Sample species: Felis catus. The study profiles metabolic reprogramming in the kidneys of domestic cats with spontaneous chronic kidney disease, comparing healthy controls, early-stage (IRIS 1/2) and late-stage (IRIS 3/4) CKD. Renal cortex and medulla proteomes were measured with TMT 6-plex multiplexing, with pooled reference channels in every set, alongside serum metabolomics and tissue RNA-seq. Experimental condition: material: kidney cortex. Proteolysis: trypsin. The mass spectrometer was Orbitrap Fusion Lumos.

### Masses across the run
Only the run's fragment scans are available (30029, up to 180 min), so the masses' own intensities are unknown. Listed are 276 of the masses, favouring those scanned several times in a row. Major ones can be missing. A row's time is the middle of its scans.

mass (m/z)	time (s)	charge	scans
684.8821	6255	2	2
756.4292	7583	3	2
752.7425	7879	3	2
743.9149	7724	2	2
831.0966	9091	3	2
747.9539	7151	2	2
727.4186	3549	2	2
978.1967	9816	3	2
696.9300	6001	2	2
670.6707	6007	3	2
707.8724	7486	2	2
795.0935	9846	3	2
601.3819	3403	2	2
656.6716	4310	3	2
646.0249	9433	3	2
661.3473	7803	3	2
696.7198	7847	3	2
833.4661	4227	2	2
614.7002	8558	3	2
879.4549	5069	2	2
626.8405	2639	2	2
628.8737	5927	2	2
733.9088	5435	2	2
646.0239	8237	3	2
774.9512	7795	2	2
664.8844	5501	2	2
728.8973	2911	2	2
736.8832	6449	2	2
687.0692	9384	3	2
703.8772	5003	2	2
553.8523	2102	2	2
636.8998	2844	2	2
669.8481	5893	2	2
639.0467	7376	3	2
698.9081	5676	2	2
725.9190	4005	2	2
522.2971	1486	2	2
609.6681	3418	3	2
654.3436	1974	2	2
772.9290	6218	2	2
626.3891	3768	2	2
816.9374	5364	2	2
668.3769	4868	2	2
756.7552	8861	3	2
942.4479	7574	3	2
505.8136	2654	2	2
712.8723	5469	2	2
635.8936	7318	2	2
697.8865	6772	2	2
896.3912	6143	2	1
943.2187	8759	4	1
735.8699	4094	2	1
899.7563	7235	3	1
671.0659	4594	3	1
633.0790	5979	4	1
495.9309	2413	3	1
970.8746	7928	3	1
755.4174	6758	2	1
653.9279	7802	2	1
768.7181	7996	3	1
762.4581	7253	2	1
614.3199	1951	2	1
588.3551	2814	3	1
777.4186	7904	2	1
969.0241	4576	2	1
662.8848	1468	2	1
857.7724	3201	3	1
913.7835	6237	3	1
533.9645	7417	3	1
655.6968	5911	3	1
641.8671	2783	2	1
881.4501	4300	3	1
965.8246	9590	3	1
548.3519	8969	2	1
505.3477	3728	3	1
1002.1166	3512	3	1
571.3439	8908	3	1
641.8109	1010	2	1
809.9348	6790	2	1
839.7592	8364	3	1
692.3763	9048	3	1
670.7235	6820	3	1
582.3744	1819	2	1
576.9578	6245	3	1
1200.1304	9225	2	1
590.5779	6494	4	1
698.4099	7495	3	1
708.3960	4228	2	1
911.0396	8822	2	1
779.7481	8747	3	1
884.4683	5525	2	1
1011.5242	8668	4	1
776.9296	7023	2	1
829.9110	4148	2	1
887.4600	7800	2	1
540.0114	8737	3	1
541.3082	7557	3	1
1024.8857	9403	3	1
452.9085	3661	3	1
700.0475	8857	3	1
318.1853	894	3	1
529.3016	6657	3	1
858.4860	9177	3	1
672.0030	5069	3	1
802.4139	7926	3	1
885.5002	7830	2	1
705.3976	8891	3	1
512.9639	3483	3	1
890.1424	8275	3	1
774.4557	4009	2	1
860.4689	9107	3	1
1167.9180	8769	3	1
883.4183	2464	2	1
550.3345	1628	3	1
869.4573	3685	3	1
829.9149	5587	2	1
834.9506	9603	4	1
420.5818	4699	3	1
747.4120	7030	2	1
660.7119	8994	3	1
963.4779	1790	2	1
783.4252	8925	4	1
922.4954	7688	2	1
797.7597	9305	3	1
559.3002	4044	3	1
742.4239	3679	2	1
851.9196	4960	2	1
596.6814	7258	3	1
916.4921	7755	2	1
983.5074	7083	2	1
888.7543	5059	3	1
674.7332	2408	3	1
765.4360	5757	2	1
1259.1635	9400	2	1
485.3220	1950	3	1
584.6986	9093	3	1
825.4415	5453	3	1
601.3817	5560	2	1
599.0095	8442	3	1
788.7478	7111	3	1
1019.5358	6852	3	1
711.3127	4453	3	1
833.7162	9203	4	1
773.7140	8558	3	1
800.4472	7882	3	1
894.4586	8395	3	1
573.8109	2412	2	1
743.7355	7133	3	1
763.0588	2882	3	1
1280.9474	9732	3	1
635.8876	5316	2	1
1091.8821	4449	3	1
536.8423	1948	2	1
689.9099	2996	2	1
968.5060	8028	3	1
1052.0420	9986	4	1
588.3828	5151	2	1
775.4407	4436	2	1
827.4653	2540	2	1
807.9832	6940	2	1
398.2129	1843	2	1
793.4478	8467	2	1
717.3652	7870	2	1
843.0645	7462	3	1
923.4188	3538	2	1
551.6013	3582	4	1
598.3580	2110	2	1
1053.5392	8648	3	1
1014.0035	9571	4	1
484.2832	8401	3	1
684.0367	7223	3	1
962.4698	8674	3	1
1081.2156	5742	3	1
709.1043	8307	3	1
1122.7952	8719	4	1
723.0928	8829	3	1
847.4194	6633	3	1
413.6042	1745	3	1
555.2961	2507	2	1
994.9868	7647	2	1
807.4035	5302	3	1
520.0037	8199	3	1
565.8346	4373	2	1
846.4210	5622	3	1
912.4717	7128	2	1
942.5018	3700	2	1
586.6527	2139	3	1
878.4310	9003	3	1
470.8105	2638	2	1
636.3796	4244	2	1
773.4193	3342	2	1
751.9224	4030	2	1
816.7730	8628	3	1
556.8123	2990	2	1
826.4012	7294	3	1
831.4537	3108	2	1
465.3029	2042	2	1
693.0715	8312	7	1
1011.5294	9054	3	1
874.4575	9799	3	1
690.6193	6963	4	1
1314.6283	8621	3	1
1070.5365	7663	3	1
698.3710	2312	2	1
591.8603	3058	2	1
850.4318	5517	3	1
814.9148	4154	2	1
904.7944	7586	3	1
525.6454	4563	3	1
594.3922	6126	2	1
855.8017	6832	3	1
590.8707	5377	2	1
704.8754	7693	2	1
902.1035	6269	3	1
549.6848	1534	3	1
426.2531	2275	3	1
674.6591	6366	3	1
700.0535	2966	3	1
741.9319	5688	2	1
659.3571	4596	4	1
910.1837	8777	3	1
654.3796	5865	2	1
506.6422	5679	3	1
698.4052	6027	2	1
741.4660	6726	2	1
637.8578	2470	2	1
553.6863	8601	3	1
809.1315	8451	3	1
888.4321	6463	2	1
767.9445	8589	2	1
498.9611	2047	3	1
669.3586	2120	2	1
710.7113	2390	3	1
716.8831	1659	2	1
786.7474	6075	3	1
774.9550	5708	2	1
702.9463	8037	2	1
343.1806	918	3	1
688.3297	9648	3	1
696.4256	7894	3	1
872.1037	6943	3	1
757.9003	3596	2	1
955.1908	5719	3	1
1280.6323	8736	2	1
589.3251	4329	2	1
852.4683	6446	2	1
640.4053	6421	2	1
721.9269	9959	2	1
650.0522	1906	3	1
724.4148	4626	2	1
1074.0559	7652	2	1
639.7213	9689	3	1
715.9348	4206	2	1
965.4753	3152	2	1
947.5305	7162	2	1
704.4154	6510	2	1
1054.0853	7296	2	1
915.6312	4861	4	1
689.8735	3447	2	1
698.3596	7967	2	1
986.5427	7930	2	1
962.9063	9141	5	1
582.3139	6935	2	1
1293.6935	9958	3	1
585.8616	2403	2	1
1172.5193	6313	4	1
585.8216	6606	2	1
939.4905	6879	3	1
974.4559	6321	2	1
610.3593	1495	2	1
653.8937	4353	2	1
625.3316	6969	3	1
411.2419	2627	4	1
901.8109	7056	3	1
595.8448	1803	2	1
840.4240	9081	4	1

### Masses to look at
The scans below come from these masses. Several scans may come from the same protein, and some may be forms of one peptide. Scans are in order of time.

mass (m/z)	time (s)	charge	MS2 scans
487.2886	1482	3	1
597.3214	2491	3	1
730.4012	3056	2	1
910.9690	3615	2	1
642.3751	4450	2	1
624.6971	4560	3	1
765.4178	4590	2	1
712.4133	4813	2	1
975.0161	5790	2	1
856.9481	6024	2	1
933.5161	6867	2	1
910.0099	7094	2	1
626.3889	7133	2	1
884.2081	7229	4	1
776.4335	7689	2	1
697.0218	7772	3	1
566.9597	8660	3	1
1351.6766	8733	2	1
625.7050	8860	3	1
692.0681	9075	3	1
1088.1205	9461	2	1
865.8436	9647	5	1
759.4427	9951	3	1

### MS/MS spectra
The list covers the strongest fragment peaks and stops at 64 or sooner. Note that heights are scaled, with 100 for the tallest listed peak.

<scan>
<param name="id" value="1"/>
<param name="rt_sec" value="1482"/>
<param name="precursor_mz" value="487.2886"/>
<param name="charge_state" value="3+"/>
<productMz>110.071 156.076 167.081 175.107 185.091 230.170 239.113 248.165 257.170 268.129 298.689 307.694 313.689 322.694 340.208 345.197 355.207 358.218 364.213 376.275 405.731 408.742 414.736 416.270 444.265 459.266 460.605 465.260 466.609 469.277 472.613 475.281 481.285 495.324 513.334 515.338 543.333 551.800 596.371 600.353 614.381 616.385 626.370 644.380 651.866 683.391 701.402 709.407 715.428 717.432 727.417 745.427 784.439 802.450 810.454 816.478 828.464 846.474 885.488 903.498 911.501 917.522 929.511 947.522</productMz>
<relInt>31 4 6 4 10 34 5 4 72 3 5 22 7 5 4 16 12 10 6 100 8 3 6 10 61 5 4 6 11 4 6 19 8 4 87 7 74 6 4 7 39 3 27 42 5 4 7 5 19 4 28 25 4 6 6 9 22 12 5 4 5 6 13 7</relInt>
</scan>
Annotated peaks: 376.275 (y1), 513.334 (y2), 543.333 (b3), 257.170 (y2^2), 444.265 (b2), 644.380 (b4), 614.381 (y3), 230.170 (cleaved tag), 110.071 (imm(H)), 727.417 (b5-H2O), 626.370 (b4-H2O), 745.427 (b5), 307.694 (y3^2), 828.464 (b6-H2O), 715.428 (y4), 345.197 (b1), 929.511 (b7-H2O), 846.474 (b6), 358.218 (y4^2), 416.270 (a2), 816.478 (y5), 481.285 (parent-H2O^3), 947.522 (b7), 515.338 (a3), 917.522 (y6), 459.266 (y6^2), 298.689 (y3-H2O^2), 239.113 (int TH), 717.432 (a5), 596.371 (y3-H2O), 495.324 (y2-H2O), 616.385 (a4), 408.742 (y5^2)
Suggested sequence: (+229.16)-DVVTTTTHK(+229.16)
Conf.: secure
Alternatives: none
Source protein: Serine hydroxymethyltransferase (SHMT2, A0ABI7YGU1)

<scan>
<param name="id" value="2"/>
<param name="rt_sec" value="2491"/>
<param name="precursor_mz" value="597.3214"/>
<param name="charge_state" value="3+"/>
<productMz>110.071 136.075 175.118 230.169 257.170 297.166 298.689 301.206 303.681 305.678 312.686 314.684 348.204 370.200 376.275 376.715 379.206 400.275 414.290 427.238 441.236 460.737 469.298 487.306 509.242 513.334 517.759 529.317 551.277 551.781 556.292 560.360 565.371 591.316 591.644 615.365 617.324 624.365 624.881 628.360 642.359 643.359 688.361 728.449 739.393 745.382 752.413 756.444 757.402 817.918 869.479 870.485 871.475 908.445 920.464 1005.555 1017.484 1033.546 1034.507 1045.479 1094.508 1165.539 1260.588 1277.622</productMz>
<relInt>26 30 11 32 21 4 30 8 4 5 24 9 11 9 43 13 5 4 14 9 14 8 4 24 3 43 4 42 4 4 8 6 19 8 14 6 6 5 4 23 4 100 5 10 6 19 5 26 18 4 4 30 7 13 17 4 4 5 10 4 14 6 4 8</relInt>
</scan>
Annotated peaks: 643.359 (b4), 513.334 (y2), 376.275 (y1), 529.317 (b3), 230.169 (cleaved tag), 870.485 (b6), 136.075 (imm(Y)), 110.071 (imm(H)), 756.444 (b5), 628.360 (y3), 257.170 (y2^2), 745.382 (y10^2), 757.402 (y4), 920.464 (y5), 414.290 (b2), 591.644 (parent-NH3^3), 1034.507 (y6), 728.449 (a5), 314.684 (y3^2), 370.200 (y4-H2O^2), 591.316 (parent-H2O^3), 301.206 (b1), 1277.622 (b9), 460.737 (y5^2), 615.365 (a4), 739.393 (y4-H2O), 1033.546 (b7), 379.206 (y4^2), 305.678 (y3-H2O^2), 1260.588 (b9-NH3), 517.759 (y6^2), 1017.484 (y6-NH3), 1005.555 (a7), 509.242 (y6-NH3^2)
Suggested sequence: (+229.16)-AIDNINYEDHK(+229.16)
Conf.: secure
Alternatives: none
Source protein: Complement factor B (CFB, A0ABI7YSR0)

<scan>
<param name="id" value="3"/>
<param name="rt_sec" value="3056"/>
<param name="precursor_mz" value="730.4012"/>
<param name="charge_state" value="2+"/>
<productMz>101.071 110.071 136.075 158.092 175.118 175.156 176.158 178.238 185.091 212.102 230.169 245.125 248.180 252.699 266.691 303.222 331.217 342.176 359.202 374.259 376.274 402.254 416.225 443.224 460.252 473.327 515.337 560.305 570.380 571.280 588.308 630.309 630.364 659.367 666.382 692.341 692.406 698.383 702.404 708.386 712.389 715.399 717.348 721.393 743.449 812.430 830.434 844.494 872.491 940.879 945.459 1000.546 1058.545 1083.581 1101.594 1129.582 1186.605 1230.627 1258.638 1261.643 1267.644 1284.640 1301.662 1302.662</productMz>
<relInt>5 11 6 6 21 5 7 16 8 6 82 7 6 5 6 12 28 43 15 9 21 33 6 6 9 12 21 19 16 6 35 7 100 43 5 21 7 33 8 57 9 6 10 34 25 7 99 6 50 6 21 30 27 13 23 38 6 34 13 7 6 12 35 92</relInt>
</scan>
Annotated peaks: 630.364 (b4), 830.434 (y7), 230.169 (cleaved tag), 872.491 (b6), 342.176 (y3-NH3), 1129.582 (y10), 588.308 (y5), 721.393 (parent-H2O^2), 402.254 (b2), 1000.546 (b7), 331.217 (b1), 1058.545 (y9), 743.449 (b5), 1101.594 (b8), 945.459 (y8), 175.118 (y1), 515.337 (b3), 359.202 (y3), 1083.581 (b8-H2O), 303.222 (a1), 717.348 (y6), 460.252 (y4), 374.259 (a2), 185.091 (int PS), 245.125 (y2-NH3), 812.430 (y7-H2O), 844.494 (a6), 158.092 (y1-NH3), 571.280 (y5-NH3), 443.224 (y4-NH3), 101.071 (imm(Q))
Suggested sequence: (+229.16)-TALDLEQTPSR
Conf.: secure
Alternatives: none
Source protein: PROP1-like PPR domain-containing protein (LRPPRC, A0ABI7XU63)

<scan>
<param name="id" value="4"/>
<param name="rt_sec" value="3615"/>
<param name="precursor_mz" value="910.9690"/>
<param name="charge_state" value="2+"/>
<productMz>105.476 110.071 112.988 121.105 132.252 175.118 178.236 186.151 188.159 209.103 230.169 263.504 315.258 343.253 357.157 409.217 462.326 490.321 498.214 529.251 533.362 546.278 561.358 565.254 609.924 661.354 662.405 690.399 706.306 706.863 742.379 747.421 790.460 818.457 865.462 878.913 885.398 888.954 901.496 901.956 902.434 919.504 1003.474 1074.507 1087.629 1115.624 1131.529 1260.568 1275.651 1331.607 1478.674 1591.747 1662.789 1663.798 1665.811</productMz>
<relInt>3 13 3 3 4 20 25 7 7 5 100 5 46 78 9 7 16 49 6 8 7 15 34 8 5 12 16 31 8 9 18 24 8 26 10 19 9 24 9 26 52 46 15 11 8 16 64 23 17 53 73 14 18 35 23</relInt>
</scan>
Annotated peaks: 230.169 (cleaved tag), 343.253 (b1), 1478.674 (y13), 1131.529 (y10), 1331.607 (y12), 902.434 (y7), 490.321 (b2), 919.504 (b7), 315.258 (a1), 561.358 (b3), 690.399 (b4), 818.457 (b6), 901.956 (parent-H2O^2), 747.421 (b5), 1260.568 (y11), 175.118 (y1), 742.379 (b12^2), 1275.651 (b10), 462.326 (a2), 1115.624 (b9), 662.405 (a4), 546.278 (y4), 1003.474 (y8), 110.071 (imm(H)), 1074.507 (y9), 885.398 (y7-NH3), 706.863 (b11^2), 901.496 (b7-H2O), 357.157 (int PVC(+57.02)), 706.306 (y5), 565.254 (int PVC(+57.02)HA), 1087.629 (a9), 529.251 (y4-NH3), 790.460 (a6), 533.362 (a3), 409.217 (y3), 209.103 (int HA)
Suggested sequence: (+229.16)-LFAEGATPVC(+57.02)HAYR
Conf.: secure
Alternatives: none
Source protein: Nicotinate-nucleotide pyrophosphorylase [carboxylating] (QPRT, A0ABI8AAB2)

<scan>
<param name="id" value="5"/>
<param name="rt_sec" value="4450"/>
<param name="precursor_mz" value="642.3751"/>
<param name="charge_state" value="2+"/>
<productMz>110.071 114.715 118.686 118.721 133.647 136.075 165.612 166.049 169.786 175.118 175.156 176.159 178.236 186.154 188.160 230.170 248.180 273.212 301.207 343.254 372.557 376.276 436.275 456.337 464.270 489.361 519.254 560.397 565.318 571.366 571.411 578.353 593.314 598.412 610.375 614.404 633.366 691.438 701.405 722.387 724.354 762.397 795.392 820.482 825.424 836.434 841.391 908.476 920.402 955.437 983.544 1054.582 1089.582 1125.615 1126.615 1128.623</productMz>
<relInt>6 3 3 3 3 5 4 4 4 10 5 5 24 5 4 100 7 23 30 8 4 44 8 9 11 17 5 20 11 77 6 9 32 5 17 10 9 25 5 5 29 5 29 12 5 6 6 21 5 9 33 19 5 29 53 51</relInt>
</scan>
Annotated peaks: 230.170 (cleaved tag), 376.276 (y1), 983.544 (y6), 593.314 (b3), 301.207 (b1), 724.354 (b4), 795.392 (b5), 691.438 (y4), 273.212 (a1), 908.476 (b6), 560.397 (y3), 489.361 (y2), 820.482 (y5), 464.270 (b2), 565.318 (a3), 633.366 (parent-H2O^2), 436.275 (a2), 136.075 (imm(Y))
Suggested sequence: (+229.16)-AYEMALK(+229.16)
Conf.: secure
Alternatives: none
Source protein: Glycolipid transfer protein (GLTP, A0ABI7Y583)

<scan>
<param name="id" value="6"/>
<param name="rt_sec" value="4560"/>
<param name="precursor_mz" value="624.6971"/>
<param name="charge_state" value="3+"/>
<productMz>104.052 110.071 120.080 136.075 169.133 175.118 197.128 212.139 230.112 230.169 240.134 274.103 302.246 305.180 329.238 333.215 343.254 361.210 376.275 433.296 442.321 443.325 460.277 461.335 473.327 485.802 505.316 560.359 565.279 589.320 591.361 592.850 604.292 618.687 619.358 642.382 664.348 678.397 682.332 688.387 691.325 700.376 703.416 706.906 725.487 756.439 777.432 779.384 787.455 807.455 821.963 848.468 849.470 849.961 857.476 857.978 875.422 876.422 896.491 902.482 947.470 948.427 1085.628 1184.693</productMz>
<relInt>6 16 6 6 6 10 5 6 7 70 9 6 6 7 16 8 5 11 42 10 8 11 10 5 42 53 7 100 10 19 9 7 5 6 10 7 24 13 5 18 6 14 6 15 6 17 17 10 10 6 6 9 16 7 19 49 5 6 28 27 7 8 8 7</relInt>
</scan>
Annotated peaks: 230.169 (cleaved tag), 485.802 (y6^2), 376.275 (y1), 473.327 (y2), 902.482 (b6), 589.320 (b3), 688.387 (b4), 756.439 (y11^2), 706.906 (y10^2), 700.376 (b10^2), 361.210 (b1), 460.277 (b2), 787.455 (b5), 333.215 (a1), 1085.628 (y7), 642.382 (y9^2), 592.850 (y8^2), 1184.693 (y8), 104.052 (imm(M)), 618.687 (parent-H2O^3), 725.487 (y4-NH3)
Suggested sequence: (+229.16)-MVEVVDNNLRPK(+229.16)
Conf.: secure
Alternatives: none
Source protein: Anoctamin (ANO6, A0ABI8AKQ5)

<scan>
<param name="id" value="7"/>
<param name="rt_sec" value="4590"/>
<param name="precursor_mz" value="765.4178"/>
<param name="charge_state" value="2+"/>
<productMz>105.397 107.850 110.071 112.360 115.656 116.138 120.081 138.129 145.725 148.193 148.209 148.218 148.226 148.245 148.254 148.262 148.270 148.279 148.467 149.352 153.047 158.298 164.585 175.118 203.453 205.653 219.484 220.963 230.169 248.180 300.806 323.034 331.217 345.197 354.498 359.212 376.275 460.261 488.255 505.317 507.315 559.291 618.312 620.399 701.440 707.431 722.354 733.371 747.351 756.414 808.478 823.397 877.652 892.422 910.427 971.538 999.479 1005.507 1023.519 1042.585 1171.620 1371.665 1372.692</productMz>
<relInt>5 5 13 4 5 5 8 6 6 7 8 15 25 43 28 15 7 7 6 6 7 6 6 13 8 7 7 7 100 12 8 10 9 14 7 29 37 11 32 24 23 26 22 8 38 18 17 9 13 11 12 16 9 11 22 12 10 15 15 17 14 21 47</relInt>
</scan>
Annotated peaks: 230.169 (cleaved tag), 376.275 (y1), 488.255 (b2), 359.212 (b1), 559.291 (b3), 507.315 (y2), 910.427 (b6), 707.431 (y4), 722.354 (b4), 1042.585 (y7), 823.397 (b5), 1005.507 (b7-H2O), 1023.519 (b7), 1171.620 (y8), 808.478 (y5), 971.538 (y6), 460.261 (a2), 892.422 (b6-H2O), 756.414 (parent-H2O^2), 331.217 (a1), 620.399 (y3)
Suggested sequence: (+229.16)-EEAYTSIMK(+229.16)
Conf.: secure
Alternatives: none
Source protein: PROP1-like PPR domain-containing protein (LRPPRC, A0ABI7XU63)

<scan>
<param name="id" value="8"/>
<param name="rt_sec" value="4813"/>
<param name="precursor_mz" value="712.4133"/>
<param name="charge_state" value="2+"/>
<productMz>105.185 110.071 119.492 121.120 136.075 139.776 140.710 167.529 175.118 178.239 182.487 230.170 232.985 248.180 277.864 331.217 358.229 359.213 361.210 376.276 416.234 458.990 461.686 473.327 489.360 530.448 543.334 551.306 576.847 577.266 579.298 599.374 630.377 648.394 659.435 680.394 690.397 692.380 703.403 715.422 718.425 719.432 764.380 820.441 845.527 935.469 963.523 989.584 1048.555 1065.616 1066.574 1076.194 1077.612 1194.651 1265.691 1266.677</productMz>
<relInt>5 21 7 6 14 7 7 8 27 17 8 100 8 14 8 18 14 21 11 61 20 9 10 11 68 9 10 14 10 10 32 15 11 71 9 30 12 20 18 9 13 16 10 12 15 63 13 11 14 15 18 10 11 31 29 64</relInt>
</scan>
Annotated peaks: 230.170 (cleaved tag), 489.360 (y2), 935.469 (b6), 376.276 (y1), 579.298 (b3), 359.213 (b1), 692.380 (b4), 416.234 (b2), 331.217 (a1), 703.403 (parent-H2O^2), 1065.616 (y7), 845.527 (y5), 1048.555 (b7), 136.075 (imm(Y)), 551.306 (a3), 820.441 (b5), 715.422 (y4-NH3)
Suggested sequence: (+229.16)-EGYIQDLK(+229.16)
Conf.: secure
Alternatives: none
Source protein: Exocyst complex component 2 (EXOC2, A0ABI8A8Z5)

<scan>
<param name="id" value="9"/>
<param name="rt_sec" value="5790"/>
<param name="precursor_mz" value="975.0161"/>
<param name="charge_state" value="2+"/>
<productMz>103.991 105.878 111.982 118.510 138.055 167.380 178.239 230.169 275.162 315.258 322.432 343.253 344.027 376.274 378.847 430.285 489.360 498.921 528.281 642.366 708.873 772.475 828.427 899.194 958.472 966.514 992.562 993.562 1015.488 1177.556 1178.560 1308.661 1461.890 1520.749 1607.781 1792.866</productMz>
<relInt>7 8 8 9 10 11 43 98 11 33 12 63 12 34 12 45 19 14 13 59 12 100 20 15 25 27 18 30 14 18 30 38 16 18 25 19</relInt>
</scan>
Annotated peaks: 772.475 (y5), 230.169 (cleaved tag), 343.253 (b1), 642.366 (b4), 430.285 (b2), 376.274 (y1), 315.258 (a1), 828.427 (b6), 489.360 (y2), 1177.556 (b9), 992.562 (y7)
Suggested sequence: (+229.16)-ISPDGEEGYPGELK(+229.16)
Conf.: secure
Alternatives: none
Source protein: Aldose 1-epimerase (GALM, A0ABI7YSR3)

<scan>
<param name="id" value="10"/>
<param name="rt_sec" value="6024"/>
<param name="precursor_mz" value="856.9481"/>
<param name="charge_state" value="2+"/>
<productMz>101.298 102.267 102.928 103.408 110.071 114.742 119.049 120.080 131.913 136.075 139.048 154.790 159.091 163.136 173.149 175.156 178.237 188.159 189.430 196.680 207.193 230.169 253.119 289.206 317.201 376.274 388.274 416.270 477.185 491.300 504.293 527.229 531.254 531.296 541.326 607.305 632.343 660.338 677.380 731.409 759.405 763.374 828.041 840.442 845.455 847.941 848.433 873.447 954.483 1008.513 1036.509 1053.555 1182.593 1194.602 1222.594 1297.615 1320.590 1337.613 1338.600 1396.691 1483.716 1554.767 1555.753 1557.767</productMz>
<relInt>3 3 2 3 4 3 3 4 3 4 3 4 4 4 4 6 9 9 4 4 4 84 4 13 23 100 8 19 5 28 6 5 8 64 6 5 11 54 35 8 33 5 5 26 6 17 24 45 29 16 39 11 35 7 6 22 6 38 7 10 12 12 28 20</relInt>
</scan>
Annotated peaks: 376.274 (y1), 230.169 (cleaved tag), 531.296 (b3), 660.338 (b4), 873.447 (b6), 1036.509 (b7), 1337.613 (b9), 1182.593 (y7), 677.380 (y3), 759.405 (b5), 954.483 (y5), 491.300 (y2), 840.442 (y4), 848.433 (parent-NH3^2), 317.201 (b1), 1297.615 (y8), 416.270 (b2), 847.941 (parent-H2O^2), 1008.513 (a7), 289.206 (a1), 1053.555 (y6), 632.343 (a4), 1396.691 (y9), 388.274 (a2), 731.409 (a5), 1194.602 (a8), 1222.594 (b8), 1320.590 (b9-NH3), 845.455 (a6), 159.091 (imm(W)), 136.075 (imm(Y))
Suggested sequence: (+229.16)-SVDEVNYWDK(+229.16)
Conf.: secure
Alternatives: none
Source protein: 2-oxoisovalerate dehydrogenase subunit alpha (TMEM91, A0ABI7XAC1)

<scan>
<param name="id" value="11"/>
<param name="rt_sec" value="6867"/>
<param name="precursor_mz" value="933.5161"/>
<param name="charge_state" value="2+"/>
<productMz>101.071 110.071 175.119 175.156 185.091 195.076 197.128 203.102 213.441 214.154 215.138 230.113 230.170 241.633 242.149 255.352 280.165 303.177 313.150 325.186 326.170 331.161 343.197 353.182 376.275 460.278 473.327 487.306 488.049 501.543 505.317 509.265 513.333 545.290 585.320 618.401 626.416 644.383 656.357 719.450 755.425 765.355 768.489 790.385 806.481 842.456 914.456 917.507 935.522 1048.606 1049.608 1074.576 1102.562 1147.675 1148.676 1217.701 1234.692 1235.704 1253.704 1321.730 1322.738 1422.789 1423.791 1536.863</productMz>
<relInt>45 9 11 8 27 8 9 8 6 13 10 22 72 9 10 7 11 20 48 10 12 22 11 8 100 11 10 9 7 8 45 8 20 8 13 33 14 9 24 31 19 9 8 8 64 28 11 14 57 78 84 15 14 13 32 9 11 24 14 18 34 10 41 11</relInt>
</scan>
Annotated peaks: 376.275 (y1), 1049.608 (y7 M+1), 1048.606 (y7), 230.170 (cleaved tag), 806.481 (y5), 935.522 (y6), 313.150 (b3-H2O), 101.071 (imm(Q)), 505.317 (y2), 618.401 (y3), 719.450 (y4), 185.091 (b2-H2O), 230.113 (int TQ), 331.161 (b3), 1321.730 (y10), 917.507 (y6-H2O), 214.154 (int QL-CO), 1147.675 (y8), 343.197 (int TQL), 1422.789 (y11), 242.149 (int QL), 215.138 (int LT), 325.186 (int TQL-H2O), 197.128 (int LT-H2O), 487.306 (y2-H2O), 545.290 (b5), 203.102 (b2)
Suggested sequence: TTQLTSSVLESTLEK(+229.16)
Conf.: secure
Alternatives: none
Source protein: PROP1-like PPR domain-containing protein (LRPPRC, A0ABI7XU63)

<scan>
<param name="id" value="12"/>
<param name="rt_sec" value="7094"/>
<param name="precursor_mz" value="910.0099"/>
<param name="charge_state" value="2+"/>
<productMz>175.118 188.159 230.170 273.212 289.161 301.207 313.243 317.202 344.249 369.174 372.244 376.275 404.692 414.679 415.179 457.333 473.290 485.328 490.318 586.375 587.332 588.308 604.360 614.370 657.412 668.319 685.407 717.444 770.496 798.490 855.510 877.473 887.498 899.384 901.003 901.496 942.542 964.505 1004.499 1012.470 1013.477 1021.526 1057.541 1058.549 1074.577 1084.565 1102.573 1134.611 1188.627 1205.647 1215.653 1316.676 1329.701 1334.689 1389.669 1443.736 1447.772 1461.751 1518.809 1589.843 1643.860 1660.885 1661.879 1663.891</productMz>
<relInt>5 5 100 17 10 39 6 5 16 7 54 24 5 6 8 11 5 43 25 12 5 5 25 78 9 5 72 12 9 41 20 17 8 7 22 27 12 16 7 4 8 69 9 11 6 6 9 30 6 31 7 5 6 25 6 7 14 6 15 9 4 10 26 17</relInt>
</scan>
Annotated peaks: 230.170 (cleaved tag), 614.370 (b4), 685.407 (b5), 1021.526 (y7), 372.244 (b2), 485.328 (b3), 798.490 (b6), 301.207 (b1), 1205.647 (y9), 1134.611 (y8), 901.496 (parent-NH3^2), 490.318 (y2), 1334.689 (y10), 604.360 (y3), 376.275 (y1), 901.003 (parent-H2O^2), 855.510 (b7), 877.473 (y5), 273.212 (a1), 344.249 (a2), 964.505 (y6), 1518.809 (y12), 1447.772 (y11), 586.375 (a4), 942.542 (b8), 717.444 (y4), 457.333 (a3), 1102.573 (b9), 770.496 (a6), 657.412 (a5), 1215.653 (b10), 1443.736 (b12), 1004.499 (y7-NH3), 1084.565 (b9-H2O), 1074.577 (a9), 1188.627 (y9-NH3), 1329.701 (b11), 587.332 (y3-NH3), 473.290 (y2-NH3), 1316.676 (y10-H2O)
Suggested sequence: (+229.16)-AALEALGSC(+57.02)LNNK(+229.16)
Conf.: secure
Alternatives: none
Source protein: Serine hydroxymethyltransferase (SHMT2, A0ABI7YGU1)

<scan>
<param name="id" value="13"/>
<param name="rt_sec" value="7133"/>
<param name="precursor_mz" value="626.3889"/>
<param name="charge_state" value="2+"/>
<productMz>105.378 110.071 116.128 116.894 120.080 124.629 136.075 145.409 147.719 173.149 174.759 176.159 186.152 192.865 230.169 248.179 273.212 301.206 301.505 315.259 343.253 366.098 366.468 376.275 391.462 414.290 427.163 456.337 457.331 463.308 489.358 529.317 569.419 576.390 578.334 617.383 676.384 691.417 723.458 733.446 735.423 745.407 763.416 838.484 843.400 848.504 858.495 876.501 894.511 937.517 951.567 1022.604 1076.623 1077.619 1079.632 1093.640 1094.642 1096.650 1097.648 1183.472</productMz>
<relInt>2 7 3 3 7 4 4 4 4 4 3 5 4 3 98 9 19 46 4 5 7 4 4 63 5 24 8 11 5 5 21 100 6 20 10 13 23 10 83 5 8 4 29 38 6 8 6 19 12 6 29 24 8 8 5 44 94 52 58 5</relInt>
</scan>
Annotated peaks: 230.169 (cleaved tag), 376.275 (y1), 301.206 (b1), 838.484 (y5), 951.567 (y6), 763.416 (b5), 414.290 (b2), 676.384 (b4), 489.358 (y2), 576.390 (y3), 876.501 (b6), 273.212 (a1), 617.383 (parent-H2O^2), 691.417 (y4), 735.423 (a5), 848.504 (a6), 120.080 (imm(F)), 858.495 (b6-H2O), 745.407 (b5-H2O)
Suggested sequence: (+229.16)-AIFDSLK(+229.16)
Conf.: secure
Alternatives: none
Source protein: Ankyrin repeat domain-containing protein 1 (ANKRD1, A0ABI7X1Q8)

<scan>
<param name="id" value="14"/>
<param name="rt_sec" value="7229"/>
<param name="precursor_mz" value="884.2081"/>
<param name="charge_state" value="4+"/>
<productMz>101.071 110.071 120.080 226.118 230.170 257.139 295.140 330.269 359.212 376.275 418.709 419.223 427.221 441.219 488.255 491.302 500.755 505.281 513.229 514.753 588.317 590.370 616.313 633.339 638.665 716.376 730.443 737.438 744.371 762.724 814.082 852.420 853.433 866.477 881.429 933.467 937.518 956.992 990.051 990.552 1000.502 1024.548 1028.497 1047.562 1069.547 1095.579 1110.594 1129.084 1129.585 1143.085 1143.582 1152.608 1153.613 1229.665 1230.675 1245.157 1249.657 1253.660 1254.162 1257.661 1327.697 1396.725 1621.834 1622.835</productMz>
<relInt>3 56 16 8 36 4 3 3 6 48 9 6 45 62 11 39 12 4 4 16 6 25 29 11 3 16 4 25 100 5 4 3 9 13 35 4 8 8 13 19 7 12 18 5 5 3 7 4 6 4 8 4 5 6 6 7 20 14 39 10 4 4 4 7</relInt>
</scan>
Annotated peaks: 744.371 (b4), 441.219 (b5^2), 110.071 (imm(H)), 376.275 (y1), 1254.162 (y19^2 M+1), 491.302 (y2), 230.170 (cleaved tag), 881.429 (b5), 616.313 (b3), 590.370 (y3), 737.438 (y4), 1249.657 (y10), 990.552 (y14^2 M+1), 1028.497 (b6), 120.080 (imm(F)), 514.753 (b6^2), 716.376 (a4), 1253.660 (y19^2), 866.477 (y5), 990.051 (y14^2), 1024.548 (y7), 488.255 (b2), 853.433 (a5), 1143.582 (b15^2 M+1), 226.118 (int PQ), 956.992 (b12^2), 937.518 (y6), 1000.502 (a6), 1245.157 (y19-NH3^2), 1622.835 (y13 M+1), 588.317 (a3), 359.212 (b1), 1069.547 (b14^2), 1047.562 (y15^2), 1153.613 (y9 M+1), 1621.834 (y13), 513.229 (int PGASAE), 1152.608 (y9), 1396.725 (y11), 730.443 (int K(+229.16)PQF), 1143.085 (b15^2), 101.071 (imm(Q)), 1095.579 (y8)
Suggested sequence: (+229.16)-Q(+0.98)EQQHFPSLDDK(+229.16)PQFPGASAEFVDK(+229.16)
Conf.: secure
Alternatives: none
Source protein: 2-oxoisovalerate dehydrogenase subunit alpha (TMEM91, A0ABI7XAC1)

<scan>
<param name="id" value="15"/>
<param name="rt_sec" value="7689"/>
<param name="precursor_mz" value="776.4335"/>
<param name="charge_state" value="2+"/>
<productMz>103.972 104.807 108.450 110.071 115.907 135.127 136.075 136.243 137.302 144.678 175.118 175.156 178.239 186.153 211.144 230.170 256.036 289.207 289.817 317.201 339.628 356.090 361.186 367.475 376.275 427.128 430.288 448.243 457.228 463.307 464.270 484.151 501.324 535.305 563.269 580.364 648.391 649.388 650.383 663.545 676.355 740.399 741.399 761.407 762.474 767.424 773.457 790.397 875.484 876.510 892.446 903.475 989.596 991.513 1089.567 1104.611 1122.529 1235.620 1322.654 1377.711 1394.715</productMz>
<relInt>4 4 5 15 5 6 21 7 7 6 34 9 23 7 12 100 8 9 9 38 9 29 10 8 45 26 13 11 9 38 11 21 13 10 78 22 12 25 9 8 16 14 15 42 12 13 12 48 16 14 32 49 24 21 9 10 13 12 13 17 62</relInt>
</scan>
Annotated peaks: 230.170 (cleaved tag), 563.269 (b3), 903.475 (b6), 790.397 (b5), 376.275 (y1), 317.201 (b1), 463.307 (y2), 649.388 (y3), 989.596 (y6), 875.484 (a6), 676.355 (b4), 876.510 (y5), 767.424 (parent-H2O^2), 762.474 (y4), 448.243 (b2), 1104.611 (y7), 289.207 (a1), 1089.567 (b7)
Suggested sequence: (+229.16)-SMDINLWSK(+229.16)
Conf.: secure
Alternatives: none
Source protein: PROP1-like PPR domain-containing protein (LRPPRC, A0ABI7XU63)

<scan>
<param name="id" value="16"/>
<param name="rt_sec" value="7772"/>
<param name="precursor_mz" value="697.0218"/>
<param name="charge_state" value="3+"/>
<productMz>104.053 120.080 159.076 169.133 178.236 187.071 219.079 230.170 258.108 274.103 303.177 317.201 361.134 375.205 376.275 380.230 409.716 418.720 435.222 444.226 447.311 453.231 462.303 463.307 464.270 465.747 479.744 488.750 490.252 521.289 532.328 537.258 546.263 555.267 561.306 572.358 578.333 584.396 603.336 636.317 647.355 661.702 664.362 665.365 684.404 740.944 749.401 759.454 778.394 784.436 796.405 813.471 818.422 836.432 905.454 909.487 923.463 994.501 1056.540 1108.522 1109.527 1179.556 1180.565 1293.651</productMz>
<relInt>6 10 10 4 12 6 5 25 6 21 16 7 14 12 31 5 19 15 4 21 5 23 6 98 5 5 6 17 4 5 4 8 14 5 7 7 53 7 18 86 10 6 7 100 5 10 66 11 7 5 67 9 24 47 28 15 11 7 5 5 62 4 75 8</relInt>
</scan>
Annotated peaks: none made
Suggested sequence: no confident match

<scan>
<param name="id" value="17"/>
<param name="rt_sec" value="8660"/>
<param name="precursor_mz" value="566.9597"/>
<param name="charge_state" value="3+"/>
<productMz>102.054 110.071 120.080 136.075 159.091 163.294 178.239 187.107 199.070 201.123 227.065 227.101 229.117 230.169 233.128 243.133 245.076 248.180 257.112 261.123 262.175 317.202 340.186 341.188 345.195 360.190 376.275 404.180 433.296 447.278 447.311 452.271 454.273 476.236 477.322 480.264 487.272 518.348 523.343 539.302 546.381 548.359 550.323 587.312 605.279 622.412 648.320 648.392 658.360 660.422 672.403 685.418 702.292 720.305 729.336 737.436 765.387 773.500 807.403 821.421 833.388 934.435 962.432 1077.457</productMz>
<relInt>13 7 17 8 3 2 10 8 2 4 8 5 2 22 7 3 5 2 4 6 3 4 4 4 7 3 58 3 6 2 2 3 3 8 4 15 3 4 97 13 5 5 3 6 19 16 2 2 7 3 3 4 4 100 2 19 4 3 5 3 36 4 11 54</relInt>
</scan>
Annotated peaks: 720.305 (b4), 523.343 (y2), 376.275 (y1), 1077.457 (b7), 833.388 (b5), 230.169 (cleaved tag), 737.436 (y4), 605.279 (b3), 120.080 (imm(F)), 622.412 (y3), 102.054 (imm(E)), 962.432 (b6), 227.065 (int ED-H2O), 476.236 (b2), 345.195 (b1), 245.076 (int ED), 317.202 (a1), 702.292 (b4-H2O), 934.435 (a6), 201.123 (int DL-CO), 243.133 (int LE), 262.175 (y2^2), 229.117 (int DL)
Suggested sequence: (+229.16)-DMEDLEDVFK(+229.16)
Conf.: secure
Alternatives: none
Source protein: Complement factor B (CFB, A0ABI7YSR0)

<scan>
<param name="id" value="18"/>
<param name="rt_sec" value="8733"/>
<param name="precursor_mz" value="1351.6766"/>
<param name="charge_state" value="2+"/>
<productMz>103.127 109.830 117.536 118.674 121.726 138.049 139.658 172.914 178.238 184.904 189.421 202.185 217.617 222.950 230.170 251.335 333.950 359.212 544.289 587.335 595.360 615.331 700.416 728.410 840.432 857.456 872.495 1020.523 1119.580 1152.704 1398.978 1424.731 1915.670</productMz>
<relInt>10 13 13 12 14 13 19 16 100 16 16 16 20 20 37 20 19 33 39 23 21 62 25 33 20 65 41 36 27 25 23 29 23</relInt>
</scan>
Annotated peaks: 857.456 (b6), 615.331 (b4), 872.495 (y7), 544.289 (b3), 230.170 (cleaved tag), 1020.523 (b7), 359.212 (b1), 728.410 (b5), 1119.580 (b8), 700.416 (a5), 587.335 (a4), 595.360 (y5-NH3), 840.432 (b6-NH3)
Suggested sequence: (+229.16)-EGQALEYVC(+57.02)PSGFYPYPVQIR
Conf.: probable
Alternatives: none
Source protein: Complement factor B (CFB, A0ABI7YSR0)

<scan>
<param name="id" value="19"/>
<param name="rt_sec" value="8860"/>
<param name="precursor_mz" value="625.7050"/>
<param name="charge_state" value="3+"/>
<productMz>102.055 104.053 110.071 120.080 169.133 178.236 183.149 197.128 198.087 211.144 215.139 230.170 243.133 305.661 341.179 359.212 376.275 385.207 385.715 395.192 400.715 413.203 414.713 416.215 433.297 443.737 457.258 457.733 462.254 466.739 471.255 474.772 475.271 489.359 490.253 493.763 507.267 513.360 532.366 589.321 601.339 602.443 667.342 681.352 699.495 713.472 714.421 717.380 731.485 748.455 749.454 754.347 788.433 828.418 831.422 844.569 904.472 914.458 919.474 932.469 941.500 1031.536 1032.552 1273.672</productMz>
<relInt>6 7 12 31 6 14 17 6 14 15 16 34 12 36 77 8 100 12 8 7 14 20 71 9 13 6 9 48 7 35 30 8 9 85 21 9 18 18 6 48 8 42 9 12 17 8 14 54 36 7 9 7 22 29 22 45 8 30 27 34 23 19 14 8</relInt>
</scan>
Annotated peaks: 376.275 (y1), 489.359 (y2), 717.380 (b4), 589.321 (b3), 844.569 (y5), 602.443 (y3), 731.485 (y4), 230.170 (cleaved tag), 932.469 (b6), 914.458 (b6-H2O), 831.422 (b5), 490.253 (b2), 1031.536 (b7), 215.139 (int LE-CO), 243.133 (int LE), 359.212 (b1), 904.472 (a6), 1273.672 (b9), 713.472 (y4-H2O), 462.254 (a2), 104.053 (imm(M)), 102.055 (imm(E))
Suggested sequence: (+229.16)-EMVQNTVLELIK(+229.16)
Conf.: secure
Alternatives: none
Source protein: 2,4-dienoyl-CoA reductase 1 (NADK, A0ABI7YMC4)

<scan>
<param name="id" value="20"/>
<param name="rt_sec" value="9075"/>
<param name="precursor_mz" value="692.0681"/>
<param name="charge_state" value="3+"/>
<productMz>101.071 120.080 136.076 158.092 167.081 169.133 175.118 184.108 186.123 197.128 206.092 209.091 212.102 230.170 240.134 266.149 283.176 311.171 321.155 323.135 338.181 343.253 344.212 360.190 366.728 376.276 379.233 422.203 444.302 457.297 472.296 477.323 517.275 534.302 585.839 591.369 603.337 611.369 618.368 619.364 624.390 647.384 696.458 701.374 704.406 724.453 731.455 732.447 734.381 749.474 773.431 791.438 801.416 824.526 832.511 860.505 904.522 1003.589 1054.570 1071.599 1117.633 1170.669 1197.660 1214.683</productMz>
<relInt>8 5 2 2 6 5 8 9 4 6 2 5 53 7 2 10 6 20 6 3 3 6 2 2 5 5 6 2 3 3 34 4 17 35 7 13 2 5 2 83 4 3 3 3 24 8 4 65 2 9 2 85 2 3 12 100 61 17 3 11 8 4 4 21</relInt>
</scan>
Annotated peaks: 860.505 (b5), 791.438 (y7), 619.364 (b3), 732.447 (b4), 904.522 (y8), 212.102 (int PN), 534.302 (y4), 472.296 (b2), 704.406 (y6), 1214.683 (y11), 311.171 (int PNV), 1003.589 (y9), 517.275 (y4-NH3), 591.369 (a3), 832.511 (a5), 1071.599 (b7), 184.108 (int PN-CO), 175.118 (y1), 101.071 (imm(Q)), 1117.633 (y10), 230.170 (cleaved tag), 321.155 (y2-NH3), 343.253 (b1), 197.128 (int PV), 120.080 (imm(F)), 169.133 (int PV-CO), 1170.669 (b8), 1197.660 (y11-NH3), 1054.570 (b7-NH3), 338.181 (y2), 647.384 (y5), 444.302 (a2), 360.190 (int PVY), 136.076 (imm(Y)), 773.431 (y7-H2O), 158.092 (y1-NH3)
Suggested sequence: (+229.16)-LEFIQPNVISGIPVYR
Conf.: secure
Alternatives: none
Source protein: 2-oxoisovalerate dehydrogenase subunit alpha (TMEM91, A0ABI7XAC1)

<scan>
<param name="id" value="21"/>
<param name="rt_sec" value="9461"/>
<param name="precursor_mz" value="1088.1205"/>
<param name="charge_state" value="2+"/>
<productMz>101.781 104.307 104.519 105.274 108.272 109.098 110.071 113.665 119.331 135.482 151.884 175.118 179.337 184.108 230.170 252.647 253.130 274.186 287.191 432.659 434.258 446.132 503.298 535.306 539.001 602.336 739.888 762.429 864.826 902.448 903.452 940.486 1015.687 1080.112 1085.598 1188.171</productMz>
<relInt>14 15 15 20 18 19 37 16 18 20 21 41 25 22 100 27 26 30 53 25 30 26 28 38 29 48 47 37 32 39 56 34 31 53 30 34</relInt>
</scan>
Annotated peaks: 230.170 (cleaved tag), 287.191 (b1), 175.118 (y1), 535.306 (b3), 762.429 (b5), 434.258 (b2), 274.186 (y2)
Suggested sequence: (+229.16)-GFTLNDAANSLLIITQVR
Conf.: probable
Alternatives: none
Source protein: PROP1-like PPR domain-containing protein (LRPPRC, A0ABI7XU63)

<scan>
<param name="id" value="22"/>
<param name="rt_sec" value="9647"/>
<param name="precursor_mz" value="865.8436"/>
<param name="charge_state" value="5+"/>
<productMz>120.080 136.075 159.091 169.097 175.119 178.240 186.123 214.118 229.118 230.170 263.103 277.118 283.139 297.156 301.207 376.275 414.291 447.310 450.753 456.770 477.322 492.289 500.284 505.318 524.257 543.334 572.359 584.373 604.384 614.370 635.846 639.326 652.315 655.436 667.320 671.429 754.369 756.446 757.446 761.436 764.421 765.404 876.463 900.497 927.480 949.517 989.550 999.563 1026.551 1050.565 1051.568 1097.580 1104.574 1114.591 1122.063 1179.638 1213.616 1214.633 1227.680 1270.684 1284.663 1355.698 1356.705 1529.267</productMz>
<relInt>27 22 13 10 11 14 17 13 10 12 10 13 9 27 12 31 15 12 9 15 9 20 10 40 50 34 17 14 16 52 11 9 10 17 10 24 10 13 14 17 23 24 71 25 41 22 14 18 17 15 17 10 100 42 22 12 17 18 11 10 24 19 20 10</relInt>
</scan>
Annotated peaks: 1104.574 (b8), 876.463 (b6), 614.370 (b4), 524.257 (y4), 543.334 (b3), 120.080 (imm(F)), 297.156 (int PAQ), 765.404 (y6), 1284.663 (y11), 136.075 (imm(Y)), 949.517 (y8), 1356.705 (y12 M+1), 1355.698 (y12), 186.123 (int VN-CO), 761.436 (b5), 1051.568 (y9 M+1), 414.291 (b2), 1050.565 (y9), 989.550 (b7), 214.118 (int VN), 159.091 (imm(W)), 301.207 (b1), 230.170 (cleaved tag), 175.119 (y1), 263.103 (int FD), 652.315 (y5), 169.097 (int PA), 229.118 (int DL), 283.139 (int PAN), 639.326 (int PAQWGV)
Suggested sequence: (+229.16)-ALEAFDLDPAQWGVNVQPYSGSPANLAAYTALLQPHDR
Conf.: probable
Alternatives: none
Source protein: Serine hydroxymethyltransferase (SHMT2, A0ABI7YGU1)

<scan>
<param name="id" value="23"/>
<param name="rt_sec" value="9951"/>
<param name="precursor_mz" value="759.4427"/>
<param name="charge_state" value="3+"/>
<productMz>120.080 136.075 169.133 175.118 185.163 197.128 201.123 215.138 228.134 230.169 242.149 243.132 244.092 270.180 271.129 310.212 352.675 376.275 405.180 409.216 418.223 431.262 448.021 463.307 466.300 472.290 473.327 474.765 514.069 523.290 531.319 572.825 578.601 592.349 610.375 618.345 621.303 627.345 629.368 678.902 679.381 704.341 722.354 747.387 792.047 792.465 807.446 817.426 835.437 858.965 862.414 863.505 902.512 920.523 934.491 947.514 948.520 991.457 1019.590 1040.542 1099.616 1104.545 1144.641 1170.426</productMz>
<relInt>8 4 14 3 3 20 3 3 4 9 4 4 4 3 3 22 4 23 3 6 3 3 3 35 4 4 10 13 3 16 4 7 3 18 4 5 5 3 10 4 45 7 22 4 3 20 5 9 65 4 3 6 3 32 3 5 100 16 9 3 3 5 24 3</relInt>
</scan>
Annotated peaks: 948.520 (b6), 835.437 (b5), 679.381 (y4), 463.307 (y2), 920.523 (y7), 1144.641 (b8), 376.275 (y1), 310.212 (int IPV), 722.354 (b4), 197.128 (int PV), 792.465 (y5), 592.349 (y3), 169.133 (int PV-CO), 817.426 (b5-H2O), 230.169 (cleaved tag), 1019.590 (y8), 120.080 (imm(F)), 704.341 (b4-H2O), 863.505 (y6), 807.446 (a5), 621.303 (b3), 466.300 (int PVLVG), 228.134 (int VGA), 242.149 (int GAL), 270.180 (int LVG), 201.123 (int LS), 215.138 (int TI), 902.512 (y7-H2O)
Suggested sequence: (+229.16)-DEFTIIPVLVGALSESK(+229.16)
Conf.: secure
Alternatives: none
Source protein: Protein MEMO1 (MEMO1, A0ABI7WR99)

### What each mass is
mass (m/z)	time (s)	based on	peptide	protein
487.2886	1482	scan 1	(+229.16)-DVVTTTTHK(+229.16)	SHMT2
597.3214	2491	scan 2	(+229.16)-AIDNINYEDHK(+229.16)	CFB
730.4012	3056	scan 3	(+229.16)-TALDLEQTPSR	LRPPRC
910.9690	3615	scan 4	(+229.16)-LFAEGATPVC(+57.02)HAYR	QPRT
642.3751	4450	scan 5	(+229.16)-AYEMALK(+229.16)	GLTP
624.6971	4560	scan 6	(+229.16)-MVEVVDNNLRPK(+229.16)	ANO6
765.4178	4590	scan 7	(+229.16)-EEAYTSIMK(+229.16)	LRPPRC
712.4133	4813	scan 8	(+229.16)-EGYIQDLK(+229.16)	EXOC2
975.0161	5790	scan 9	(+229.16)-ISPDGEEGYPGELK(+229.16)	GALM
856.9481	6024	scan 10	(+229.16)-SVDEVNYWDK(+229.16)	TMEM91
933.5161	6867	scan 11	TTQLTSSVLESTLEK(+229.16)	LRPPRC
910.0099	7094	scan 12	(+229.16)-AALEALGSC(+57.02)LNNK(+229.16)	SHMT2
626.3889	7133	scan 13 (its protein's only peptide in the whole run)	(+229.16)-AIFDSLK(+229.16)	ANKRD1 (rests on one peptide)
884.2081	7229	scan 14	(+229.16)-Q(+0.98)EQQHFPSLDDK(+229.16)PQFPGASAEFVDK(+229.16)	TMEM91
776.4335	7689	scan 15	(+229.16)-SMDINLWSK(+229.16)	LRPPRC
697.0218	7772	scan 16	unknown	-
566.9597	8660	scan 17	(+229.16)-DMEDLEDVFK(+229.16)	CFB
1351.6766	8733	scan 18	(+229.16)-EGQALEYVC(+57.02)PSGFYPYPVQIR	CFB
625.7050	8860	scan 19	(+229.16)-EMVQNTVLELIK(+229.16)	NADK
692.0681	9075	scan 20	(+229.16)-LEFIQPNVISGIPVYR	TMEM91
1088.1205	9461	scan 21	(+229.16)-GFTLNDAANSLLIITQVR	LRPPRC
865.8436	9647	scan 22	(+229.16)-ALEAFDLDPAQWGVNVQPYSGSPANLAAYTALLQPHDR	SHMT2
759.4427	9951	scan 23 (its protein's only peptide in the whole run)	(+229.16)-DEFTIIPVLVGALSESK(+229.16)	MEMO1 (rests on one peptide)

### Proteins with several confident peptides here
- Scans 1, 12 and 22: 3 peptides of Serine hydroxymethyltransferase (SHMT2, A0ABI7YGU1). These scans cover residues 411-423, 451-488 and 600-608 of its 832 residues.
- Scans 2, 17 and 18: 3 peptides of Complement factor B (CFB, A0ABI7YSR0). These scans cover residues 54-74, 338-348 and 457-466 of its 767 residues.
- Scans 3, 7, 11, 15 and 21: 5 peptides of PROP1-like PPR domain-containing protein (LRPPRC, A0ABI7XU63). These scans cover residues 551-559, 666-680, 1109-1126, 1139-1149 and 1328-1336 of its 1404 residues.
- Scans 10, 14 and 20: 3 peptides of 2-oxoisovalerate dehydrogenase subunit alpha (TMEM91, A0ABI7XAC1). These scans cover residues 139-179 and 446-455 of its 544 residues.